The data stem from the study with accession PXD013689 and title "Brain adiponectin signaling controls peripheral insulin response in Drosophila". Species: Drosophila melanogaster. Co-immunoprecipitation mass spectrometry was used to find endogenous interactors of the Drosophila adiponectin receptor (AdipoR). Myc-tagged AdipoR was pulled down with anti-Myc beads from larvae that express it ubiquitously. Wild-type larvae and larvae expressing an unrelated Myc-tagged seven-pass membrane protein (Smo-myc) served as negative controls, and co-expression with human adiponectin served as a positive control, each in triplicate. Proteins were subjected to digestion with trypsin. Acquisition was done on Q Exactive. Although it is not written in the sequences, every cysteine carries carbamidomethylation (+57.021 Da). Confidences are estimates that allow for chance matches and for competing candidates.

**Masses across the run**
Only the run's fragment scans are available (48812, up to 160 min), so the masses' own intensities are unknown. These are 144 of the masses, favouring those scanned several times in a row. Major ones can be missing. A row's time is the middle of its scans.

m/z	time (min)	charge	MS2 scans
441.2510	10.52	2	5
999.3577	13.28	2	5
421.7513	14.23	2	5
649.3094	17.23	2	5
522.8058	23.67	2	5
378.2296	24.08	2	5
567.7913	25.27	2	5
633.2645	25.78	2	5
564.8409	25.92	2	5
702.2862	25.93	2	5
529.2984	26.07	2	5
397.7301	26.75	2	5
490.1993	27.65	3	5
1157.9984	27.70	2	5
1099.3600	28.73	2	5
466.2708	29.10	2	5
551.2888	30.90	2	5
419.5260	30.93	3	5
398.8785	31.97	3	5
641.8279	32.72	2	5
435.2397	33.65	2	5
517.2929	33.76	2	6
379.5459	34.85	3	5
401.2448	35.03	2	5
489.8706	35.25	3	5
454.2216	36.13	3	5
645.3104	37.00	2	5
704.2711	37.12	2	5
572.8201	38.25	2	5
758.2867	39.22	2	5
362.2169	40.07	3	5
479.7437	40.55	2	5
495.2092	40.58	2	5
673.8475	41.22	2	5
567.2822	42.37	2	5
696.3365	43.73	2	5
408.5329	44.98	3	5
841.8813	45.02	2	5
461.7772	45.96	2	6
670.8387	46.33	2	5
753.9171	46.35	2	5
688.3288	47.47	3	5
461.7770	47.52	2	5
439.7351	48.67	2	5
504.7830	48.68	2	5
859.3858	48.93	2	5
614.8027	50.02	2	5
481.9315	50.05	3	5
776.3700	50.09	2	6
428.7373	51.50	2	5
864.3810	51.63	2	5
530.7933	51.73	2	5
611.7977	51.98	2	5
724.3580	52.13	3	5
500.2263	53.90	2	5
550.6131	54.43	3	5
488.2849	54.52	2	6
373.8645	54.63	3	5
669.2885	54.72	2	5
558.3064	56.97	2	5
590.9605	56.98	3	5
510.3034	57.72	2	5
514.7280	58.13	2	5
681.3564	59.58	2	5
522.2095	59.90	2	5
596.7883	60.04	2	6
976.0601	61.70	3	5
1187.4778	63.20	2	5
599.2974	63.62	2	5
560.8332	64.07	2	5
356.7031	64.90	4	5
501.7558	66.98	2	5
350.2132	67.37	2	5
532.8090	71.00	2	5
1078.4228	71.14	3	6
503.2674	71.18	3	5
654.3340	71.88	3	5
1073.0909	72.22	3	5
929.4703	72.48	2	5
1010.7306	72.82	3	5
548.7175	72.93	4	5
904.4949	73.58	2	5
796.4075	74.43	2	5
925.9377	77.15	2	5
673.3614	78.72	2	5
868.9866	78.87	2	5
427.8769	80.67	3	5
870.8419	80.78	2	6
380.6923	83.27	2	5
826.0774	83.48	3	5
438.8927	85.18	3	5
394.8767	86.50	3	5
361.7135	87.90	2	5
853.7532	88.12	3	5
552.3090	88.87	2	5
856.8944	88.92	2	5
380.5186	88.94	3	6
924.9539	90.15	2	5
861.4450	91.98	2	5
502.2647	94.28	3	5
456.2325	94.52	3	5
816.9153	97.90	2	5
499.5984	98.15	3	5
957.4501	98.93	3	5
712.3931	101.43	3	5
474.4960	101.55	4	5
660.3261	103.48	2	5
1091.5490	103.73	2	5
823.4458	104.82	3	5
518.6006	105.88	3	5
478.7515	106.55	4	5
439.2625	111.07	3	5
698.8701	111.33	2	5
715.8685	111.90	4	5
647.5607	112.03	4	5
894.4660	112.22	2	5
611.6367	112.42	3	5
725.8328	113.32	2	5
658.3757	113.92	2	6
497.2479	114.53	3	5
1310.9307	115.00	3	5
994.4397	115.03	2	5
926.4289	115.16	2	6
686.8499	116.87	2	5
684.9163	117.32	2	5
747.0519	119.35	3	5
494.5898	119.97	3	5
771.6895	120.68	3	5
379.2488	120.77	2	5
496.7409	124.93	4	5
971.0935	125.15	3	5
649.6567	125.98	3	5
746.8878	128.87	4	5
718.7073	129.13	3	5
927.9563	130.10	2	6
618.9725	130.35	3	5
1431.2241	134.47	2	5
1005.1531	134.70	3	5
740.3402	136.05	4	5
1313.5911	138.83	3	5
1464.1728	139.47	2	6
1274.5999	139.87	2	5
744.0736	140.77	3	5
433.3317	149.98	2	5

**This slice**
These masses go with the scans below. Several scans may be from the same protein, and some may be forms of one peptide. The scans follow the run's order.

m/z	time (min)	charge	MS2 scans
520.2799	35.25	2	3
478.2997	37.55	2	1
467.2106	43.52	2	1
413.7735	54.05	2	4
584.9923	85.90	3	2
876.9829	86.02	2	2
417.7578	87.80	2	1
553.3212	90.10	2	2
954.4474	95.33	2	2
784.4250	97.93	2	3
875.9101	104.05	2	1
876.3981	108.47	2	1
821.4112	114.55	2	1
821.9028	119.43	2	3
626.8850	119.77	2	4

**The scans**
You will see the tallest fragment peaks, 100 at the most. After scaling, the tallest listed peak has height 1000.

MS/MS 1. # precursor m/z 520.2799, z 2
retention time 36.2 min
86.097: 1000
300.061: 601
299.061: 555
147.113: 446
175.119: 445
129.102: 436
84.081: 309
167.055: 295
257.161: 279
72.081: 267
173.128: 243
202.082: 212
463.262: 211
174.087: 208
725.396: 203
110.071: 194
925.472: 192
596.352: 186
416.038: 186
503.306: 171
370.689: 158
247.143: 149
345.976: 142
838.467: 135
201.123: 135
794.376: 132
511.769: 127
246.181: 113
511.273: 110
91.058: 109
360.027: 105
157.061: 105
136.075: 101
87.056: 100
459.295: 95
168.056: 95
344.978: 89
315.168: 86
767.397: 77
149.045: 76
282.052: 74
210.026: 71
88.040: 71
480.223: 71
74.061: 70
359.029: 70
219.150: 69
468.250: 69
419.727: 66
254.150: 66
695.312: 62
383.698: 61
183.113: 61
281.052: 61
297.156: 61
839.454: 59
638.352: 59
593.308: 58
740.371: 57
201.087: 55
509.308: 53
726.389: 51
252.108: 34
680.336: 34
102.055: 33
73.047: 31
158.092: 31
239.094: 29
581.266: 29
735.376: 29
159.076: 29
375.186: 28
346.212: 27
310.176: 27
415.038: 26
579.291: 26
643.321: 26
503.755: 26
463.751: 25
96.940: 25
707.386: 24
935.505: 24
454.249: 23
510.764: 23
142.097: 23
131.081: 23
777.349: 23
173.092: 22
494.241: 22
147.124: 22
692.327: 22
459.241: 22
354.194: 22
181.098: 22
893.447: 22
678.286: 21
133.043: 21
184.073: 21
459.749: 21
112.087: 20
Peak labels:
y1: 147.113
y2: 246.181
y4: 459.295
y5: 596.352
y6: 725.396
y7: 838.467
y8^2: 463.262
b2: 202.082
b3: 315.168
b5: 581.266
b6: 695.312
b7: 794.376
b8: 893.447
y1-H2O: 129.102
y6-H2O: 707.386
y6-H2O^2: 354.194
y8-H2O^2: 454.249
b2-H2O: 184.073
b3-H2O: 297.156
b6-NH3: 678.286
b7-NH3: 777.349
a1: 87.056
a2: 174.087
precursor-H2O^2: 511.273
precursor-NH3^2: 511.769
int EHNV: 480.223
immonium V: 72.081
immonium K-NH3: 84.081
immonium L/I: 86.097
immonium E: 102.055
immonium H: 110.071
Candidates, best first:
- NSLEHNVVK - confident

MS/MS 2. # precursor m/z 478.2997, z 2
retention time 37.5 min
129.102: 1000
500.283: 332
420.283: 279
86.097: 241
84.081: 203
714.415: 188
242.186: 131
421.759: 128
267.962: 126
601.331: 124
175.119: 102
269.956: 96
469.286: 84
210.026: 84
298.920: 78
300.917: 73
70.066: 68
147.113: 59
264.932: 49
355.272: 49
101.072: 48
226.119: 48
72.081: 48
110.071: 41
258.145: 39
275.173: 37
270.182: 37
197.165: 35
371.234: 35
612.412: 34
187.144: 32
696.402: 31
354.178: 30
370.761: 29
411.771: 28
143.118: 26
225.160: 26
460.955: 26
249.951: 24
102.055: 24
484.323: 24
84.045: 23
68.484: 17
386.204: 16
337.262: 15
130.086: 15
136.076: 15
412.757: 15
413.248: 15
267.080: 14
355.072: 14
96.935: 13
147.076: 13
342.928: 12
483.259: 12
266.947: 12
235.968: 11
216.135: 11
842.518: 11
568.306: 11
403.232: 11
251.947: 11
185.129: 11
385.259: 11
Peak labels:
y1: 147.113
y2: 275.173
y3: 403.232
y4: 500.283
y5: 601.331
y6: 714.415
y7: 842.518
y7^2: 421.759
b2: 242.186
b3: 355.272
y1-H2O: 129.102
y1-NH3: 130.086
y2-NH3: 258.145
y3-NH3: 386.204
y4-NH3: 483.259
y6-H2O: 696.402
y7-H2O^2: 412.757
y7-NH3^2: 413.248
b2-NH3: 225.160
b3-H2O: 337.262
int PQQ: 354.178
immonium P: 70.066
immonium Q-NH3: 84.045
immonium K-NH3: 84.081
immonium L/I: 86.097
immonium Q: 101.072
Candidates, best first:
- LKLTPQQK - confident

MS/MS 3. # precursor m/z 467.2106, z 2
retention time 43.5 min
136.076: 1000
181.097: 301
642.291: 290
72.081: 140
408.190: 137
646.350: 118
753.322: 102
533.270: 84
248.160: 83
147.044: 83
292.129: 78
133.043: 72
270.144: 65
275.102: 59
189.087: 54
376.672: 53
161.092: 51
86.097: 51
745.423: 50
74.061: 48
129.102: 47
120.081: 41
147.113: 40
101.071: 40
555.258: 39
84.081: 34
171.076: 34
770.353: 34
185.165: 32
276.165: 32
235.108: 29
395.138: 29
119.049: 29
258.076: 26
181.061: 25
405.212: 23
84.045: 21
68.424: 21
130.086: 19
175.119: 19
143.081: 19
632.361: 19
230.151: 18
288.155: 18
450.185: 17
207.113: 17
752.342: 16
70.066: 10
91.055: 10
Peak labels:
y1: 147.113
y2: 248.160
y3: 408.190
y4: 555.258
y5: 642.291
y6: 770.353
b2: 292.129
y1-H2O: 129.102
y1-NH3: 130.086
y2-H2O: 230.151
y6-H2O: 752.342
y6-NH3: 753.322
y6-H2O^2: 376.672
b2-NH3: 275.102
int SF-CO: 207.113
int SF: 235.108
int SFC: 395.138
immonium T: 74.061
immonium Q-NH3: 84.045
immonium K-NH3: 84.081
immonium Q: 101.071
immonium F: 120.081
immonium C(cam): 133.043
immonium Y: 136.076
Candidates, best first:
- YQSFCTK - confident

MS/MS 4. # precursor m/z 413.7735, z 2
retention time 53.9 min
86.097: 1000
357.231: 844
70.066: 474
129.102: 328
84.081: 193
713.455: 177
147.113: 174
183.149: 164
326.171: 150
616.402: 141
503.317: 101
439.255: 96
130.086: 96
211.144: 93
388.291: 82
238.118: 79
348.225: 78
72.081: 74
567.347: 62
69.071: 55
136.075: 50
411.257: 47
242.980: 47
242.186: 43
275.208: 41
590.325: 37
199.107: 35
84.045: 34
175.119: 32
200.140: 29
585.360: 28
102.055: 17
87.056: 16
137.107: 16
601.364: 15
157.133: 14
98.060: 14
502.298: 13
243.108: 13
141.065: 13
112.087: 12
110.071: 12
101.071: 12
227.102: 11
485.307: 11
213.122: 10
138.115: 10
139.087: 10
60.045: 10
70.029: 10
Peak labels:
y1: 147.113
y2: 275.208
y3: 388.291
y4: 503.317
y5: 616.402
y6: 713.455
y6^2: 357.231
b2: 211.144
b4: 439.255
y1-H2O: 129.102
y1-NH3: 130.086
y4-H2O: 485.307
y6-H2O^2: 348.225
a2: 183.149
a4: 411.257
int LK: 242.186
int PLD: 326.171
int PLDLK: 567.347
immonium P: 70.066
immonium K-NH3: 84.081
immonium L/I: 86.097
Candidates, best first:
- IPLDLKK - confident

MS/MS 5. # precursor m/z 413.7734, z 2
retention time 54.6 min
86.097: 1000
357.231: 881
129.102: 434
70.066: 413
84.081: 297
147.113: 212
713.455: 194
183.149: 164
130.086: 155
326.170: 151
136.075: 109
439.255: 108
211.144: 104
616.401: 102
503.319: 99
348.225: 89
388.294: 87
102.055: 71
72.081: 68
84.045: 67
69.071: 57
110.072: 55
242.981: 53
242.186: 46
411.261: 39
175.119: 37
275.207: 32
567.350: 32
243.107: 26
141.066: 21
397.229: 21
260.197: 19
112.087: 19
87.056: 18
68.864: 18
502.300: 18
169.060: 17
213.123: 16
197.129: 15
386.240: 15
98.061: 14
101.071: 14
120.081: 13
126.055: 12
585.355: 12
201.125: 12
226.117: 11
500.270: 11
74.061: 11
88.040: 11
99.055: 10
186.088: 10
The same precursor as scan 4. Recurring here: scan 4's b4, y1, y2, y3, y4, y5, y6 and y6^2.
Peak labels:
y1: 147.113
y2: 275.207
y3: 388.294
y4: 503.319
y5: 616.401
y6: 713.455
y6^2: 357.231
b2: 211.144
b4: 439.255
y1-H2O: 129.102
y1-NH3: 130.086
y6-H2O^2: 348.225
a2: 183.149
a4: 411.261
int LK: 242.186
int PLD: 326.170
int PLDLK: 567.350
immonium P: 70.066
immonium K-NH3: 84.081
immonium L/I: 86.097
immonium D: 88.040
Candidates, best first:
- IPLDLKK - confident

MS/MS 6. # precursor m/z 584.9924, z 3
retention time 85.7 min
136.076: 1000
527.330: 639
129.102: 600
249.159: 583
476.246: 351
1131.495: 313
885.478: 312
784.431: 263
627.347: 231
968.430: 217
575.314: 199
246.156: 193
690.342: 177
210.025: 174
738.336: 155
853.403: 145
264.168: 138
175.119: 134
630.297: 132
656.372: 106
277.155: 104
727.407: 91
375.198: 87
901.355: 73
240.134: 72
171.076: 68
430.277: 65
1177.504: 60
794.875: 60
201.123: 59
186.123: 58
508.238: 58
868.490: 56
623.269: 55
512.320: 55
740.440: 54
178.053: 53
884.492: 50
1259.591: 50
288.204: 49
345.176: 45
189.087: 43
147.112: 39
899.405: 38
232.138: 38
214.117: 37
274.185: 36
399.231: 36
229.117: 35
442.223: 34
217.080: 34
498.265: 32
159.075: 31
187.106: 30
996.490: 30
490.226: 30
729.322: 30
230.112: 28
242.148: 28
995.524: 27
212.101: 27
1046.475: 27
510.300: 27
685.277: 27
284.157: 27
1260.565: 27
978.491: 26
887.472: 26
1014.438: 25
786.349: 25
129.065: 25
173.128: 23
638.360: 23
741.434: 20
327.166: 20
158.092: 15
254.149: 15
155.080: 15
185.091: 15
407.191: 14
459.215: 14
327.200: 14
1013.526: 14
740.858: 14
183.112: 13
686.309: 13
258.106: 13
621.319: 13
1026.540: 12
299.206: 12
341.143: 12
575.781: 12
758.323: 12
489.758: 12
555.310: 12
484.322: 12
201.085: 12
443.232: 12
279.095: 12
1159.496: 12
Peak labels:
y1: 175.119
y2: 274.185
y4: 430.277
y5: 527.330
y5^2: 264.168
y6: 656.372
y7: 727.407
y8: 784.431
y9: 885.478
y10: 1013.526
y12^2: 621.319
b2: 186.123
b5: 399.231
b6: 512.320
b7: 627.347
b8: 740.440
b9: 868.490
y1-NH3: 158.092
y5-NH3: 510.300
y6-H2O: 638.360
y10-H2O: 995.524
y10-H2O^2: 498.265
y11-NH3^2: 555.310
a6: 484.322
int TGA-H2O: 212.101
int GGV: 214.117
int TGA: 230.112
int PGV: 254.149
int GAE: 258.106
int GGVI: 327.200
Candidates, best first:
- GKGGVIDIQTGAEPGVVR - confident
Further peaks fit a co-eluting peptide: YLSEKYDYDVTEAR [z=3] - y2 246.156, b2 277.155, y3 375.198, y4 476.246, y5 575.314, y6 690.342, y7 853.403, y8 968.430, y9 1131.495, b9 1177.504, y10 1259.591

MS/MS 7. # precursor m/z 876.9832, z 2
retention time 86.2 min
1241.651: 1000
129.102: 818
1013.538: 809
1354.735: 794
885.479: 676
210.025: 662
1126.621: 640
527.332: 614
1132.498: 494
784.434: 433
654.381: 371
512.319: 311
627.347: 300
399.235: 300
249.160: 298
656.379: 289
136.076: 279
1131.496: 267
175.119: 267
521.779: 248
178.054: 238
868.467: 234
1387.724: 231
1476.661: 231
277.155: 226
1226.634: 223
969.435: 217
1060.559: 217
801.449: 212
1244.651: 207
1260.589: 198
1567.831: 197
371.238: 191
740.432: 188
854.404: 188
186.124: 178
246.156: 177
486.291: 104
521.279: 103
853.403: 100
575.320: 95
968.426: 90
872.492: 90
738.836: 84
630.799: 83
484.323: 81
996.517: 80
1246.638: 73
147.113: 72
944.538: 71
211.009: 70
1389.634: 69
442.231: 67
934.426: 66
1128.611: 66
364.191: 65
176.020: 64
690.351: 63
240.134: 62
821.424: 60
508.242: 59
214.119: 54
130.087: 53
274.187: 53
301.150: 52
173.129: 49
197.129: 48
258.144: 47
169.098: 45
The same neutral mass as scan 6, at another charge and at about the same time. Shared peaks include scan 6's b8, y1, y2, y5, y6, y8, y9 and y10.
Peak labels:
y1: 175.119
y2: 274.187
y5: 527.332
y6: 656.379
y8: 784.434
y9: 885.479
y10: 1013.538
y11: 1126.621
y12: 1241.651
y13: 1354.735
y16: 1567.831
b2: 186.124
b5: 399.235
b6: 512.319
b7: 627.347
b8: 740.432
b13: 1226.634
y10-NH3: 996.517
b2-NH3: 169.098
a5: 371.238
a6: 484.323
precursor-NH3^2: 868.467
int GGV: 214.119
Candidates, best first:
- GKGGVIDIQTGAEPGVVR - confident

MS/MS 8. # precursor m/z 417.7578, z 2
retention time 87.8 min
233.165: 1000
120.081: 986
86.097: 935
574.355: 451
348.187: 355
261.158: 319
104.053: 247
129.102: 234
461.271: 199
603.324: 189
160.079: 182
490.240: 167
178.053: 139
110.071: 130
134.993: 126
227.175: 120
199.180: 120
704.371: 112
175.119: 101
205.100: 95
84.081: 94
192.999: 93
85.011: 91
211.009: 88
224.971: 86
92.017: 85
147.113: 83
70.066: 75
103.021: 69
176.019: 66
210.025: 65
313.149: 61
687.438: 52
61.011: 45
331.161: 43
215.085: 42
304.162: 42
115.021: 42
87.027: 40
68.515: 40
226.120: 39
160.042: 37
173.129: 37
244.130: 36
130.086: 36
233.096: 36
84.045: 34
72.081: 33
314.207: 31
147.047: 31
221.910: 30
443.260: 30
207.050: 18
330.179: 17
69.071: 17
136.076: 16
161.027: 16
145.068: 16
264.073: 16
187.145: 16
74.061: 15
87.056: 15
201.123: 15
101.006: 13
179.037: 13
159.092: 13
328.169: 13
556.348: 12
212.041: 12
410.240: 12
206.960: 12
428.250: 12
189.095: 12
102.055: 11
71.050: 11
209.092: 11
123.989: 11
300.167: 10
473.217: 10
Peak labels:
y1: 147.113
y3: 348.187
y4: 461.271
y6: 687.438
b2: 261.158
b5: 574.355
y1-H2O: 129.102
y1-NH3: 130.086
y2-NH3: 244.130
y3-H2O: 330.179
y3-NH3: 331.161
y4-H2O: 443.260
b5-H2O: 556.348
a2: 233.165
int LS-CO: 173.129
int IL-CO: 199.180
int LS: 201.123
int IL: 227.175
int LLS: 314.207
int LLSN: 428.250
immonium K-NH3: 84.081
immonium L/I: 86.097
immonium N: 87.056
immonium F: 120.081
Candidates, best first:
- FILLSNK - confident

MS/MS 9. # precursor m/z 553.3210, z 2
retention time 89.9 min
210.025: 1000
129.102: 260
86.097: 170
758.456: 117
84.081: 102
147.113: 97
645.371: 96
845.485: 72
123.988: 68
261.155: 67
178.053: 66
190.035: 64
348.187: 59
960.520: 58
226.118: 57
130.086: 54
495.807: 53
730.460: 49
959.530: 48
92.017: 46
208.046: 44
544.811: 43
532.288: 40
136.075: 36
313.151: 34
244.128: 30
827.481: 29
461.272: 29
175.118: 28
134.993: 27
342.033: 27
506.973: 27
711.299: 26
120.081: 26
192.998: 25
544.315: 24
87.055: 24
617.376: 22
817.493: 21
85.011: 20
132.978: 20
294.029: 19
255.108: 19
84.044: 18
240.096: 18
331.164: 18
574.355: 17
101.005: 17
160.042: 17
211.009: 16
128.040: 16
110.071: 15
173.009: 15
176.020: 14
Relative to scan 8, this peptide measures about 271.13 Da heavier. The peaks in common include scan 8's y1, y3 and y4. Moved by the same mass: that scan's b2 to 532.288 (b4 here), b5 to 845.485 (b7 here).
Peak labels:
y1: 147.113
y2: 261.155
y3: 348.187
y4: 461.272
y5: 574.355
y8^2: 495.807
b4: 532.288
b5: 645.371
b6: 758.456
b7: 845.485
b8: 959.530
y1-H2O: 129.102
y1-NH3: 130.086
y2-NH3: 244.128
y3-NH3: 331.164
b2-NH3: 255.108
b7-H2O: 827.481
a5: 617.376
a6: 730.460
a7: 817.493
precursor-H2O^2: 544.315
precursor-NH3^2: 544.811
immonium K-NH3: 84.081
immonium L/I: 86.097
immonium N: 87.055
immonium F: 120.081
Candidates, best first:
- DRFILLSNK - confident

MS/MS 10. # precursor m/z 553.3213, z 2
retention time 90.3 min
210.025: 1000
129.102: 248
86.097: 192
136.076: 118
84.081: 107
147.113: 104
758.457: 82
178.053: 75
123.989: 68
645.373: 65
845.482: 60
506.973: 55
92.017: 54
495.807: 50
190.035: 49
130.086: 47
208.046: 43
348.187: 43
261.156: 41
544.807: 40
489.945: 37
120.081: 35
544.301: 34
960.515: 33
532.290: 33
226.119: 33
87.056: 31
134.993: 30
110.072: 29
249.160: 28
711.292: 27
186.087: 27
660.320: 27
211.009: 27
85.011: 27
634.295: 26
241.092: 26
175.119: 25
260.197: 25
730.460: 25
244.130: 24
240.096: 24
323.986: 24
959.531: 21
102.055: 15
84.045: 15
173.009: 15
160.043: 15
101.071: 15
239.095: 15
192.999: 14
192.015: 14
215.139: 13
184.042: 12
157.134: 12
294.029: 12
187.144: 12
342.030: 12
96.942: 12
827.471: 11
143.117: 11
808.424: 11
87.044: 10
The same precursor as scan 9 and at about the same time. Shared peaks include that scan's b5, b6, b7, b8, y1, y2, y3 and y8^2.
Peak labels:
y1: 147.113
y2: 261.156
y3: 348.187
y8^2: 495.807
b4: 532.290
b5: 645.373
b6: 758.457
b7: 845.482
b8: 959.531
y1-H2O: 129.102
y1-NH3: 130.086
y2-NH3: 244.130
b7-H2O: 827.471
a6: 730.460
precursor-NH3^2: 544.807
immonium K-NH3: 84.081
immonium L/I: 86.097
immonium N: 87.056
immonium F: 120.081
Candidates, best first:
- DRFILLSNK - confident

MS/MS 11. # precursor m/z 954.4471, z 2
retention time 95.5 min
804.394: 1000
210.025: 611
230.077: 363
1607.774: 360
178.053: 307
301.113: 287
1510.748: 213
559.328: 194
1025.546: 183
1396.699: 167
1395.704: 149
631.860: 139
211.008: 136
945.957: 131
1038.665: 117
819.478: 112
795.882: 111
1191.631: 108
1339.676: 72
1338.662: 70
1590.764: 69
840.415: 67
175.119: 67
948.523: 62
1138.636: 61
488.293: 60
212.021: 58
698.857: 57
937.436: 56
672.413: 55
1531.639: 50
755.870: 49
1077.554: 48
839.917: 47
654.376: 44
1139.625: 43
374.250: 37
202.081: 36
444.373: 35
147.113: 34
Peak labels:
y1: 175.119
y3: 374.250
y4: 488.293
y5: 559.328
y6: 672.413
y7: 819.478
y8: 948.523
y9: 1077.554
y10: 1191.631
y11: 1338.662
y12: 1395.704
y13: 1510.748
y13^2: 755.870
y14: 1607.774
y14^2: 804.394
y15^2: 839.917
b2: 230.077
b3: 301.113
y14-NH3: 1590.764
y14-NH3^2: 795.882
a2: 202.081
y15^2 13C: 840.415
y11 13C: 1339.676
y12 13C: 1396.699
Candidates, best first:
- NDAPN[Deamidated]GFNEEFIANAKR - likely
- NDAPNGFN[Deamidated]EEFIANAKR - unlikely
Too few site-determining ions to place the modification firmly.

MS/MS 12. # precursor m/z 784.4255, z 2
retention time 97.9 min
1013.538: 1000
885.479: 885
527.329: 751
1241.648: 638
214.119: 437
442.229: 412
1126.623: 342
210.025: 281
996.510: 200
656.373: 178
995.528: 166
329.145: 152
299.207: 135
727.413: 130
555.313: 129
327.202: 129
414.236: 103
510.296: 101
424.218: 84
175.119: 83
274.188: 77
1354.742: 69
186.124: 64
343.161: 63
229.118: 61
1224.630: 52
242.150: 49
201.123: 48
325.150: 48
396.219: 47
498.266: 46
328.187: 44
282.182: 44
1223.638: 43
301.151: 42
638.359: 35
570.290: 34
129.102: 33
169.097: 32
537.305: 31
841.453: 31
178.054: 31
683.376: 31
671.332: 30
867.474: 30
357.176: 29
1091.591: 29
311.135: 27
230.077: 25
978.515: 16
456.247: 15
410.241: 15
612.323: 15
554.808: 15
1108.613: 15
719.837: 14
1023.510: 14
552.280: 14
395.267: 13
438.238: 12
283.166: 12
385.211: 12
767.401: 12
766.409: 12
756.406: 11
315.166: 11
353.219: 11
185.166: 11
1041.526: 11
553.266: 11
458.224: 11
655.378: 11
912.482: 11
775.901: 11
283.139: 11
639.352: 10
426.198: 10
Relative to scan 7, the neutral mass is about 185.12 Da lighter. The peaks in common include that scan's y2, y5, y6, y9, y10, y11, y12 and y13. Moved by the same mass: scan 7's b5 to 214.119 (b3 here), b6 to 327.202 (b4 here), b7 to 442.229 (b5 here), b8 to 555.313 (b6 here), b13 to 1041.526 (b11 here).
Peak labels:
y1: 175.119
y2: 274.188
y5: 527.329
y6: 656.373
y7: 727.413
y9: 885.479
y10: 1013.538
y11: 1126.623
y12: 1241.648
y13: 1354.742
b3: 214.119
b4: 327.202
b5: 442.229
b6: 555.313
b7: 683.376
b10: 912.482
b11: 1041.526
y6-H2O: 638.359
y6-NH3: 639.352
y9-H2O: 867.474
y10-H2O: 995.528
y10-NH3: 996.510
y10-H2O^2: 498.266
y11-H2O: 1108.613
y11-H2O^2: 554.808
y12-H2O: 1223.638
y12-NH3: 1224.630
y12-H2O^2: 612.323
b5-H2O: 424.218
b6-H2O: 537.305
b8-H2O: 766.409
b8-NH3: 767.401
b11-H2O: 1023.510
a3: 186.124
a4: 299.207
a5: 414.236
a7: 655.378
int ID-CO: 201.123
int ID: 229.118
int IQ: 242.150
int VID: 328.187
int PGVV: 353.219
int DIQ: 357.176
int GVID: 385.211
int DIQT: 458.224
Candidates, best first:
- GGVIDIQTGAEPGVVR - confident

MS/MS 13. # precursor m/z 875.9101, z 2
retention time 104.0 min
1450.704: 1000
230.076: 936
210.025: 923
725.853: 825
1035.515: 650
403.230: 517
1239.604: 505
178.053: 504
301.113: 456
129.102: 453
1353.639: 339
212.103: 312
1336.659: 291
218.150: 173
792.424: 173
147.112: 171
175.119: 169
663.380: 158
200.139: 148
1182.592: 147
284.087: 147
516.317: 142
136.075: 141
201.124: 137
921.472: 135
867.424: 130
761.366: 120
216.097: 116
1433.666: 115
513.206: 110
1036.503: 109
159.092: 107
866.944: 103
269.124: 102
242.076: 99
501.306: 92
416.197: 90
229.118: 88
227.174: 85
Peak labels:
y1: 147.112
y2: 218.150
y4: 403.230
y5: 516.317
y6: 663.380
y7: 792.424
y8: 921.472
y9: 1035.515
y10: 1182.592
y11: 1239.604
y12: 1353.639
y13: 1450.704
y13^2: 725.853
y14^2: 761.366
b2: 230.076
b3: 301.113
y1-H2O: 129.102
y2-H2O: 200.139
y2-NH3: 201.124
y13-NH3: 1433.666
b3-NH3: 284.087
int PN: 212.103
int PNG: 269.124
Candidates, best first:
- NDAPNGFNEEFIANAK - probable

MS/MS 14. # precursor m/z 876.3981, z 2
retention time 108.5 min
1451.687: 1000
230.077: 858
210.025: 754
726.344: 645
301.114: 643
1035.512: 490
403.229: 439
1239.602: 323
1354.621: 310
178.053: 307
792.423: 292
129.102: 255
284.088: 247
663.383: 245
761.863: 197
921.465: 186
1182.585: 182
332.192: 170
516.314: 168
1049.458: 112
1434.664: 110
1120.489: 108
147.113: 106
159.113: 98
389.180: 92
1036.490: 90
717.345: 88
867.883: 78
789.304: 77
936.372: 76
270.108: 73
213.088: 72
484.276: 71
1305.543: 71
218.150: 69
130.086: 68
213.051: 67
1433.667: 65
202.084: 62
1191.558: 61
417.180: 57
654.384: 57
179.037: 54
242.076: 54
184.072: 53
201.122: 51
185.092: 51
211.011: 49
Compared with scan 13, this peptide measures about 0.98 Da heavier. The peaks in common include scan 13's y4, y5, y6, y7, y8, y9, y10 and y11. Shifted by that mass, divided by the ion's charge: scan 13's y12 to 1354.621, y13 to 1451.687, y13^2 to 726.344, y14^2 to 761.863.
Peak labels:
y1: 147.113
y2: 218.150
y3: 332.192
y4: 403.229
y5: 516.314
y6: 663.383
y7: 792.423
y8: 921.465
y9: 1035.512
y10: 1182.585
y11: 1239.602
y12: 1354.621
y13: 1451.687
y13^2: 726.344
y14^2: 761.863
b2: 230.077
b3: 301.114
y1-H2O: 129.102
y1-NH3: 130.086
y2-NH3: 201.122
y13-H2O: 1433.667
y13-NH3: 1434.664
y13-H2O^2: 717.345
b2-NH3: 213.051
b3-NH3: 284.088
a2: 202.084
precursor-NH3^2: 867.883
int PN[Deamidated]-CO: 185.092
int PN[Deamidated]: 213.088
int PN[Deamidated]G: 270.108
int PN[Deamidated]GF: 417.180
Candidates, best first:
- NDAPN[Deamidated]GFNEEFIANAK - confident

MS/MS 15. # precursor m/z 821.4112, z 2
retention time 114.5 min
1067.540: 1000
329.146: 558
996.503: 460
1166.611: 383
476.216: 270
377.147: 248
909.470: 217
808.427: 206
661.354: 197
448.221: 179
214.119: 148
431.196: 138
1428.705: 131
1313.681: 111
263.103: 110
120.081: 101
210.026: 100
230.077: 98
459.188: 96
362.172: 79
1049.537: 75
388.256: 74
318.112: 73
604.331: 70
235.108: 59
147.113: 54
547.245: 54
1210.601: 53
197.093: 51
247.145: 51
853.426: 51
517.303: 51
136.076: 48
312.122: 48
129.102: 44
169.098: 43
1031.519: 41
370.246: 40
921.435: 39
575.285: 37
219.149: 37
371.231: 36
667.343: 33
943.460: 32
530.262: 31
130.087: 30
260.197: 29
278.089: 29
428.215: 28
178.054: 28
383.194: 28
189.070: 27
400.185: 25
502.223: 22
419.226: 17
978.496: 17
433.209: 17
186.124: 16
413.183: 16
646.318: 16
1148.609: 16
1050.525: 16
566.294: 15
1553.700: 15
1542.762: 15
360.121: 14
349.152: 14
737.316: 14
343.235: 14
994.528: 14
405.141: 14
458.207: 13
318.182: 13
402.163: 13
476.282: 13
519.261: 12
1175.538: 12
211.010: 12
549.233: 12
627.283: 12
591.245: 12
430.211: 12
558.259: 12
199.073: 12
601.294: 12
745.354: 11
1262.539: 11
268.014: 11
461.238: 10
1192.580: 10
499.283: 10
Peak labels:
y1: 147.113
y2: 260.197
y3: 388.256
y4: 517.303
y5: 604.331
y6: 661.354
y7: 808.427
y8: 909.470
y9: 996.503
y10: 1067.540
y11: 1166.611
y12: 1313.681
y13: 1428.705
b2: 214.119
b3: 329.146
b4: 476.216
b5: 575.285
b6: 646.318
y1-H2O: 129.102
y1-NH3: 130.087
y3-H2O: 370.246
y3-NH3: 371.231
y9-H2O: 978.496
y10-H2O: 1049.537
y11-H2O: 1148.609
b2-NH3: 197.093
b3-NH3: 312.122
b4-H2O: 458.207
b4-NH3: 459.188
b5-NH3: 558.259
a2: 186.124
a4: 448.221
int FV-CO: 219.149
int ND: 230.077
int DF-CO: 235.108
int FV: 247.145
int DF: 263.103
int FVA: 318.182
int DFV: 362.172
int NDF: 377.147
int GSEQ: 402.163
int DFVA: 433.209
immonium F: 120.081
Candidates, best first:
- VNDFVASTFGSEQLK - confident

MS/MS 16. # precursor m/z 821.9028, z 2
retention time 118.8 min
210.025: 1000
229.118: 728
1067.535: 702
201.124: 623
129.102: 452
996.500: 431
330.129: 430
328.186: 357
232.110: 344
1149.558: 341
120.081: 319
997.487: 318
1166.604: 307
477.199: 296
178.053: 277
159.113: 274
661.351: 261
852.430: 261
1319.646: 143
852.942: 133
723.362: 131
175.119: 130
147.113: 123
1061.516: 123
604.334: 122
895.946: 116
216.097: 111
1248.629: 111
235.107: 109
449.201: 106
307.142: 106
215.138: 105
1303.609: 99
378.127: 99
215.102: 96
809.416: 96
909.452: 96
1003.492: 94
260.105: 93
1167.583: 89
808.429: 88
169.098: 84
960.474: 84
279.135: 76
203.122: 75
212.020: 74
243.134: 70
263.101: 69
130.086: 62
Compared with scan 15, this peptide measures about 0.98 Da heavier. Shared peaks include that scan's y1, y5, y6, y9, y10 and y11. Shifted by that mass: scan 15's b2 to 215.102, b3 to 330.129, b4 to 477.199.
Peak labels:
y1: 147.113
y5: 604.334
y6: 661.351
y9: 996.500
y10: 1067.535
y11: 1166.604
b2: 215.102
b3: 330.129
b4: 477.199
y1-H2O: 129.102
y1-NH3: 130.086
a4: 449.201
int N[Deamidated]DF: 378.127
immonium F: 120.081
Candidates, best first:
- VN[Deamidated]DFVASTFGSEQLK - confident

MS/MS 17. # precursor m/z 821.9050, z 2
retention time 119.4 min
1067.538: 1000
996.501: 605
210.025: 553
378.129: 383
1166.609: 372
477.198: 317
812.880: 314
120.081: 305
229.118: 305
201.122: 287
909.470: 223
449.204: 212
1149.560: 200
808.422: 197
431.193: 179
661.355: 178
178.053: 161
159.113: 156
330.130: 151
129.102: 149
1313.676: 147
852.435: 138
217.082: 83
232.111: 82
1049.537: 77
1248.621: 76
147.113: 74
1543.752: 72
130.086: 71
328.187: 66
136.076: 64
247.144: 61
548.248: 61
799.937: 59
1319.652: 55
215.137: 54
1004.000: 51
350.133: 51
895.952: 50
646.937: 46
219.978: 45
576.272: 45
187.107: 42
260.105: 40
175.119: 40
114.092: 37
Same precursor as scan 16. Shared peaks include that scan's b3, b4, y1, y6, y9, y10 and y11.
Peak labels:
y1: 147.113
y6: 661.355
y7: 808.422
y8: 909.470
y9: 996.501
y10: 1067.538
y11: 1166.609
y12: 1313.676
b3: 330.130
b4: 477.198
b5: 576.272
y1-H2O: 129.102
y1-NH3: 130.086
y10-H2O: 1049.537
a2: 187.107
a4: 449.204
int SE: 217.082
int FV: 247.144
int N[Deamidated]DF: 378.129
immonium F: 120.081
Candidates, best first:
- VN[Deamidated]DFVASTFGSEQLK - confident

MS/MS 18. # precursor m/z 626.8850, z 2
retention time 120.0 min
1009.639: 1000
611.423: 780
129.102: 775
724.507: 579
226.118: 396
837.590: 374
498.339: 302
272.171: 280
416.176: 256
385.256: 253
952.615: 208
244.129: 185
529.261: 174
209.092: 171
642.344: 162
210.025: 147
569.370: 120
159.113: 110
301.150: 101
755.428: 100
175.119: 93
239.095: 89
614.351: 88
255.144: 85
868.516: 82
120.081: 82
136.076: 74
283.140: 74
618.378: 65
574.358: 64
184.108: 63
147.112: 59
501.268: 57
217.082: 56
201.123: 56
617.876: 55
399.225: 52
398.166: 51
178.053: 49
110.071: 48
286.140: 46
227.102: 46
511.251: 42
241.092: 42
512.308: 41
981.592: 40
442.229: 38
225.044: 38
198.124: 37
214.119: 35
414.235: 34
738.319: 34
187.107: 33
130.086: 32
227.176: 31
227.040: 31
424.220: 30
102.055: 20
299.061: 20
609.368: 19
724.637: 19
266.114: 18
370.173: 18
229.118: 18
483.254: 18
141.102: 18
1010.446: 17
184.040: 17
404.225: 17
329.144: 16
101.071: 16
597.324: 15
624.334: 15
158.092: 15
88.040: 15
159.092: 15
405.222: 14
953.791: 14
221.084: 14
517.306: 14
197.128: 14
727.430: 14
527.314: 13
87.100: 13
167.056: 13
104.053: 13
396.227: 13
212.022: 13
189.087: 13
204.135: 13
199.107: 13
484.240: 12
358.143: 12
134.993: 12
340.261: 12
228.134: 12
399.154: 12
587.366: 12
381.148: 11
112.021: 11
Peak labels:
y1: 175.119
y2: 272.171
y3: 385.256
y4: 498.339
y5: 611.423
y6: 724.507
y7: 837.590
y8: 952.615
y9: 1009.639
y10^2: 569.370
b2: 244.129
b3: 301.150
b4: 416.176
b5: 529.261
b6: 642.344
b7: 755.428
b8: 868.516
b9: 981.592
y1-NH3: 158.092
y2-NH3: 255.144
b2-H2O: 226.118
b2-NH3: 227.102
b3-H2O: 283.140
b4-H2O: 398.166
b4-NH3: 399.154
b5-H2O: 511.251
b6-H2O: 624.334
a1: 88.040
a5: 501.268
a6: 614.351
a7: 727.430
precursor-H2O^2: 617.876
int DL-CO: 201.123
int LI: 227.176
int DL: 229.118
int GDL: 286.140
int LIL: 340.261
int GDLI: 399.225
int KGDL: 414.235
precursor-H2O^2 13C: 618.378
Candidates, best first:
- DKGDLILIIPR - confident

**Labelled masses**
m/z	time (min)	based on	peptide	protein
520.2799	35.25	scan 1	NSLEHNVVK	Myo61F
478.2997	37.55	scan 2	LKLTPQQK	Myo61F
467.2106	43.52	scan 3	YQSFCTK	Myo61F
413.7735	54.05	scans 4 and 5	IPLDLKK	Myo61F
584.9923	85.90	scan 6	GKGGVIDIQTGAEPGVVR	Myo61F
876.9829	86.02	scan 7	GKGGVIDIQTGAEPGVVR	Myo61F
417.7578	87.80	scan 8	FILLSNK	Myo61F
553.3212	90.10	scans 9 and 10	DRFILLSNK	Myo61F
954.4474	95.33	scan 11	NDAPN[Deamidated]GFNEEFIANAKR (site uncertain)	Myo61F
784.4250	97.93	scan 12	GGVIDIQTGAEPGVVR	Myo61F
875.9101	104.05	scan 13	NDAPNGFNEEFIANAK	Myo61F
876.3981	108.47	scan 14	NDAPN[Deamidated]GFNEEFIANAK	Myo61F
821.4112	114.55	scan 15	VNDFVASTFGSEQLK	Myo61F
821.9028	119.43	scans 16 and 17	VN[Deamidated]DFVASTFGSEQLK	Myo61F
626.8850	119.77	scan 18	DKGDLILIIPR	Myo61F

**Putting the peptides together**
- Scans 1, 2, 3, 4, 5, 6, 7, 8, 9, 10, 11, 12, 13, 14, 15, 16, 17 and 18: 12 peptides of Unconventional myosin IC (Myo61F, Q23979). These scans cover residues 770-786, 833-840, 881-902, 912-920, 957-974 and 998-1024 of its 1035 residues.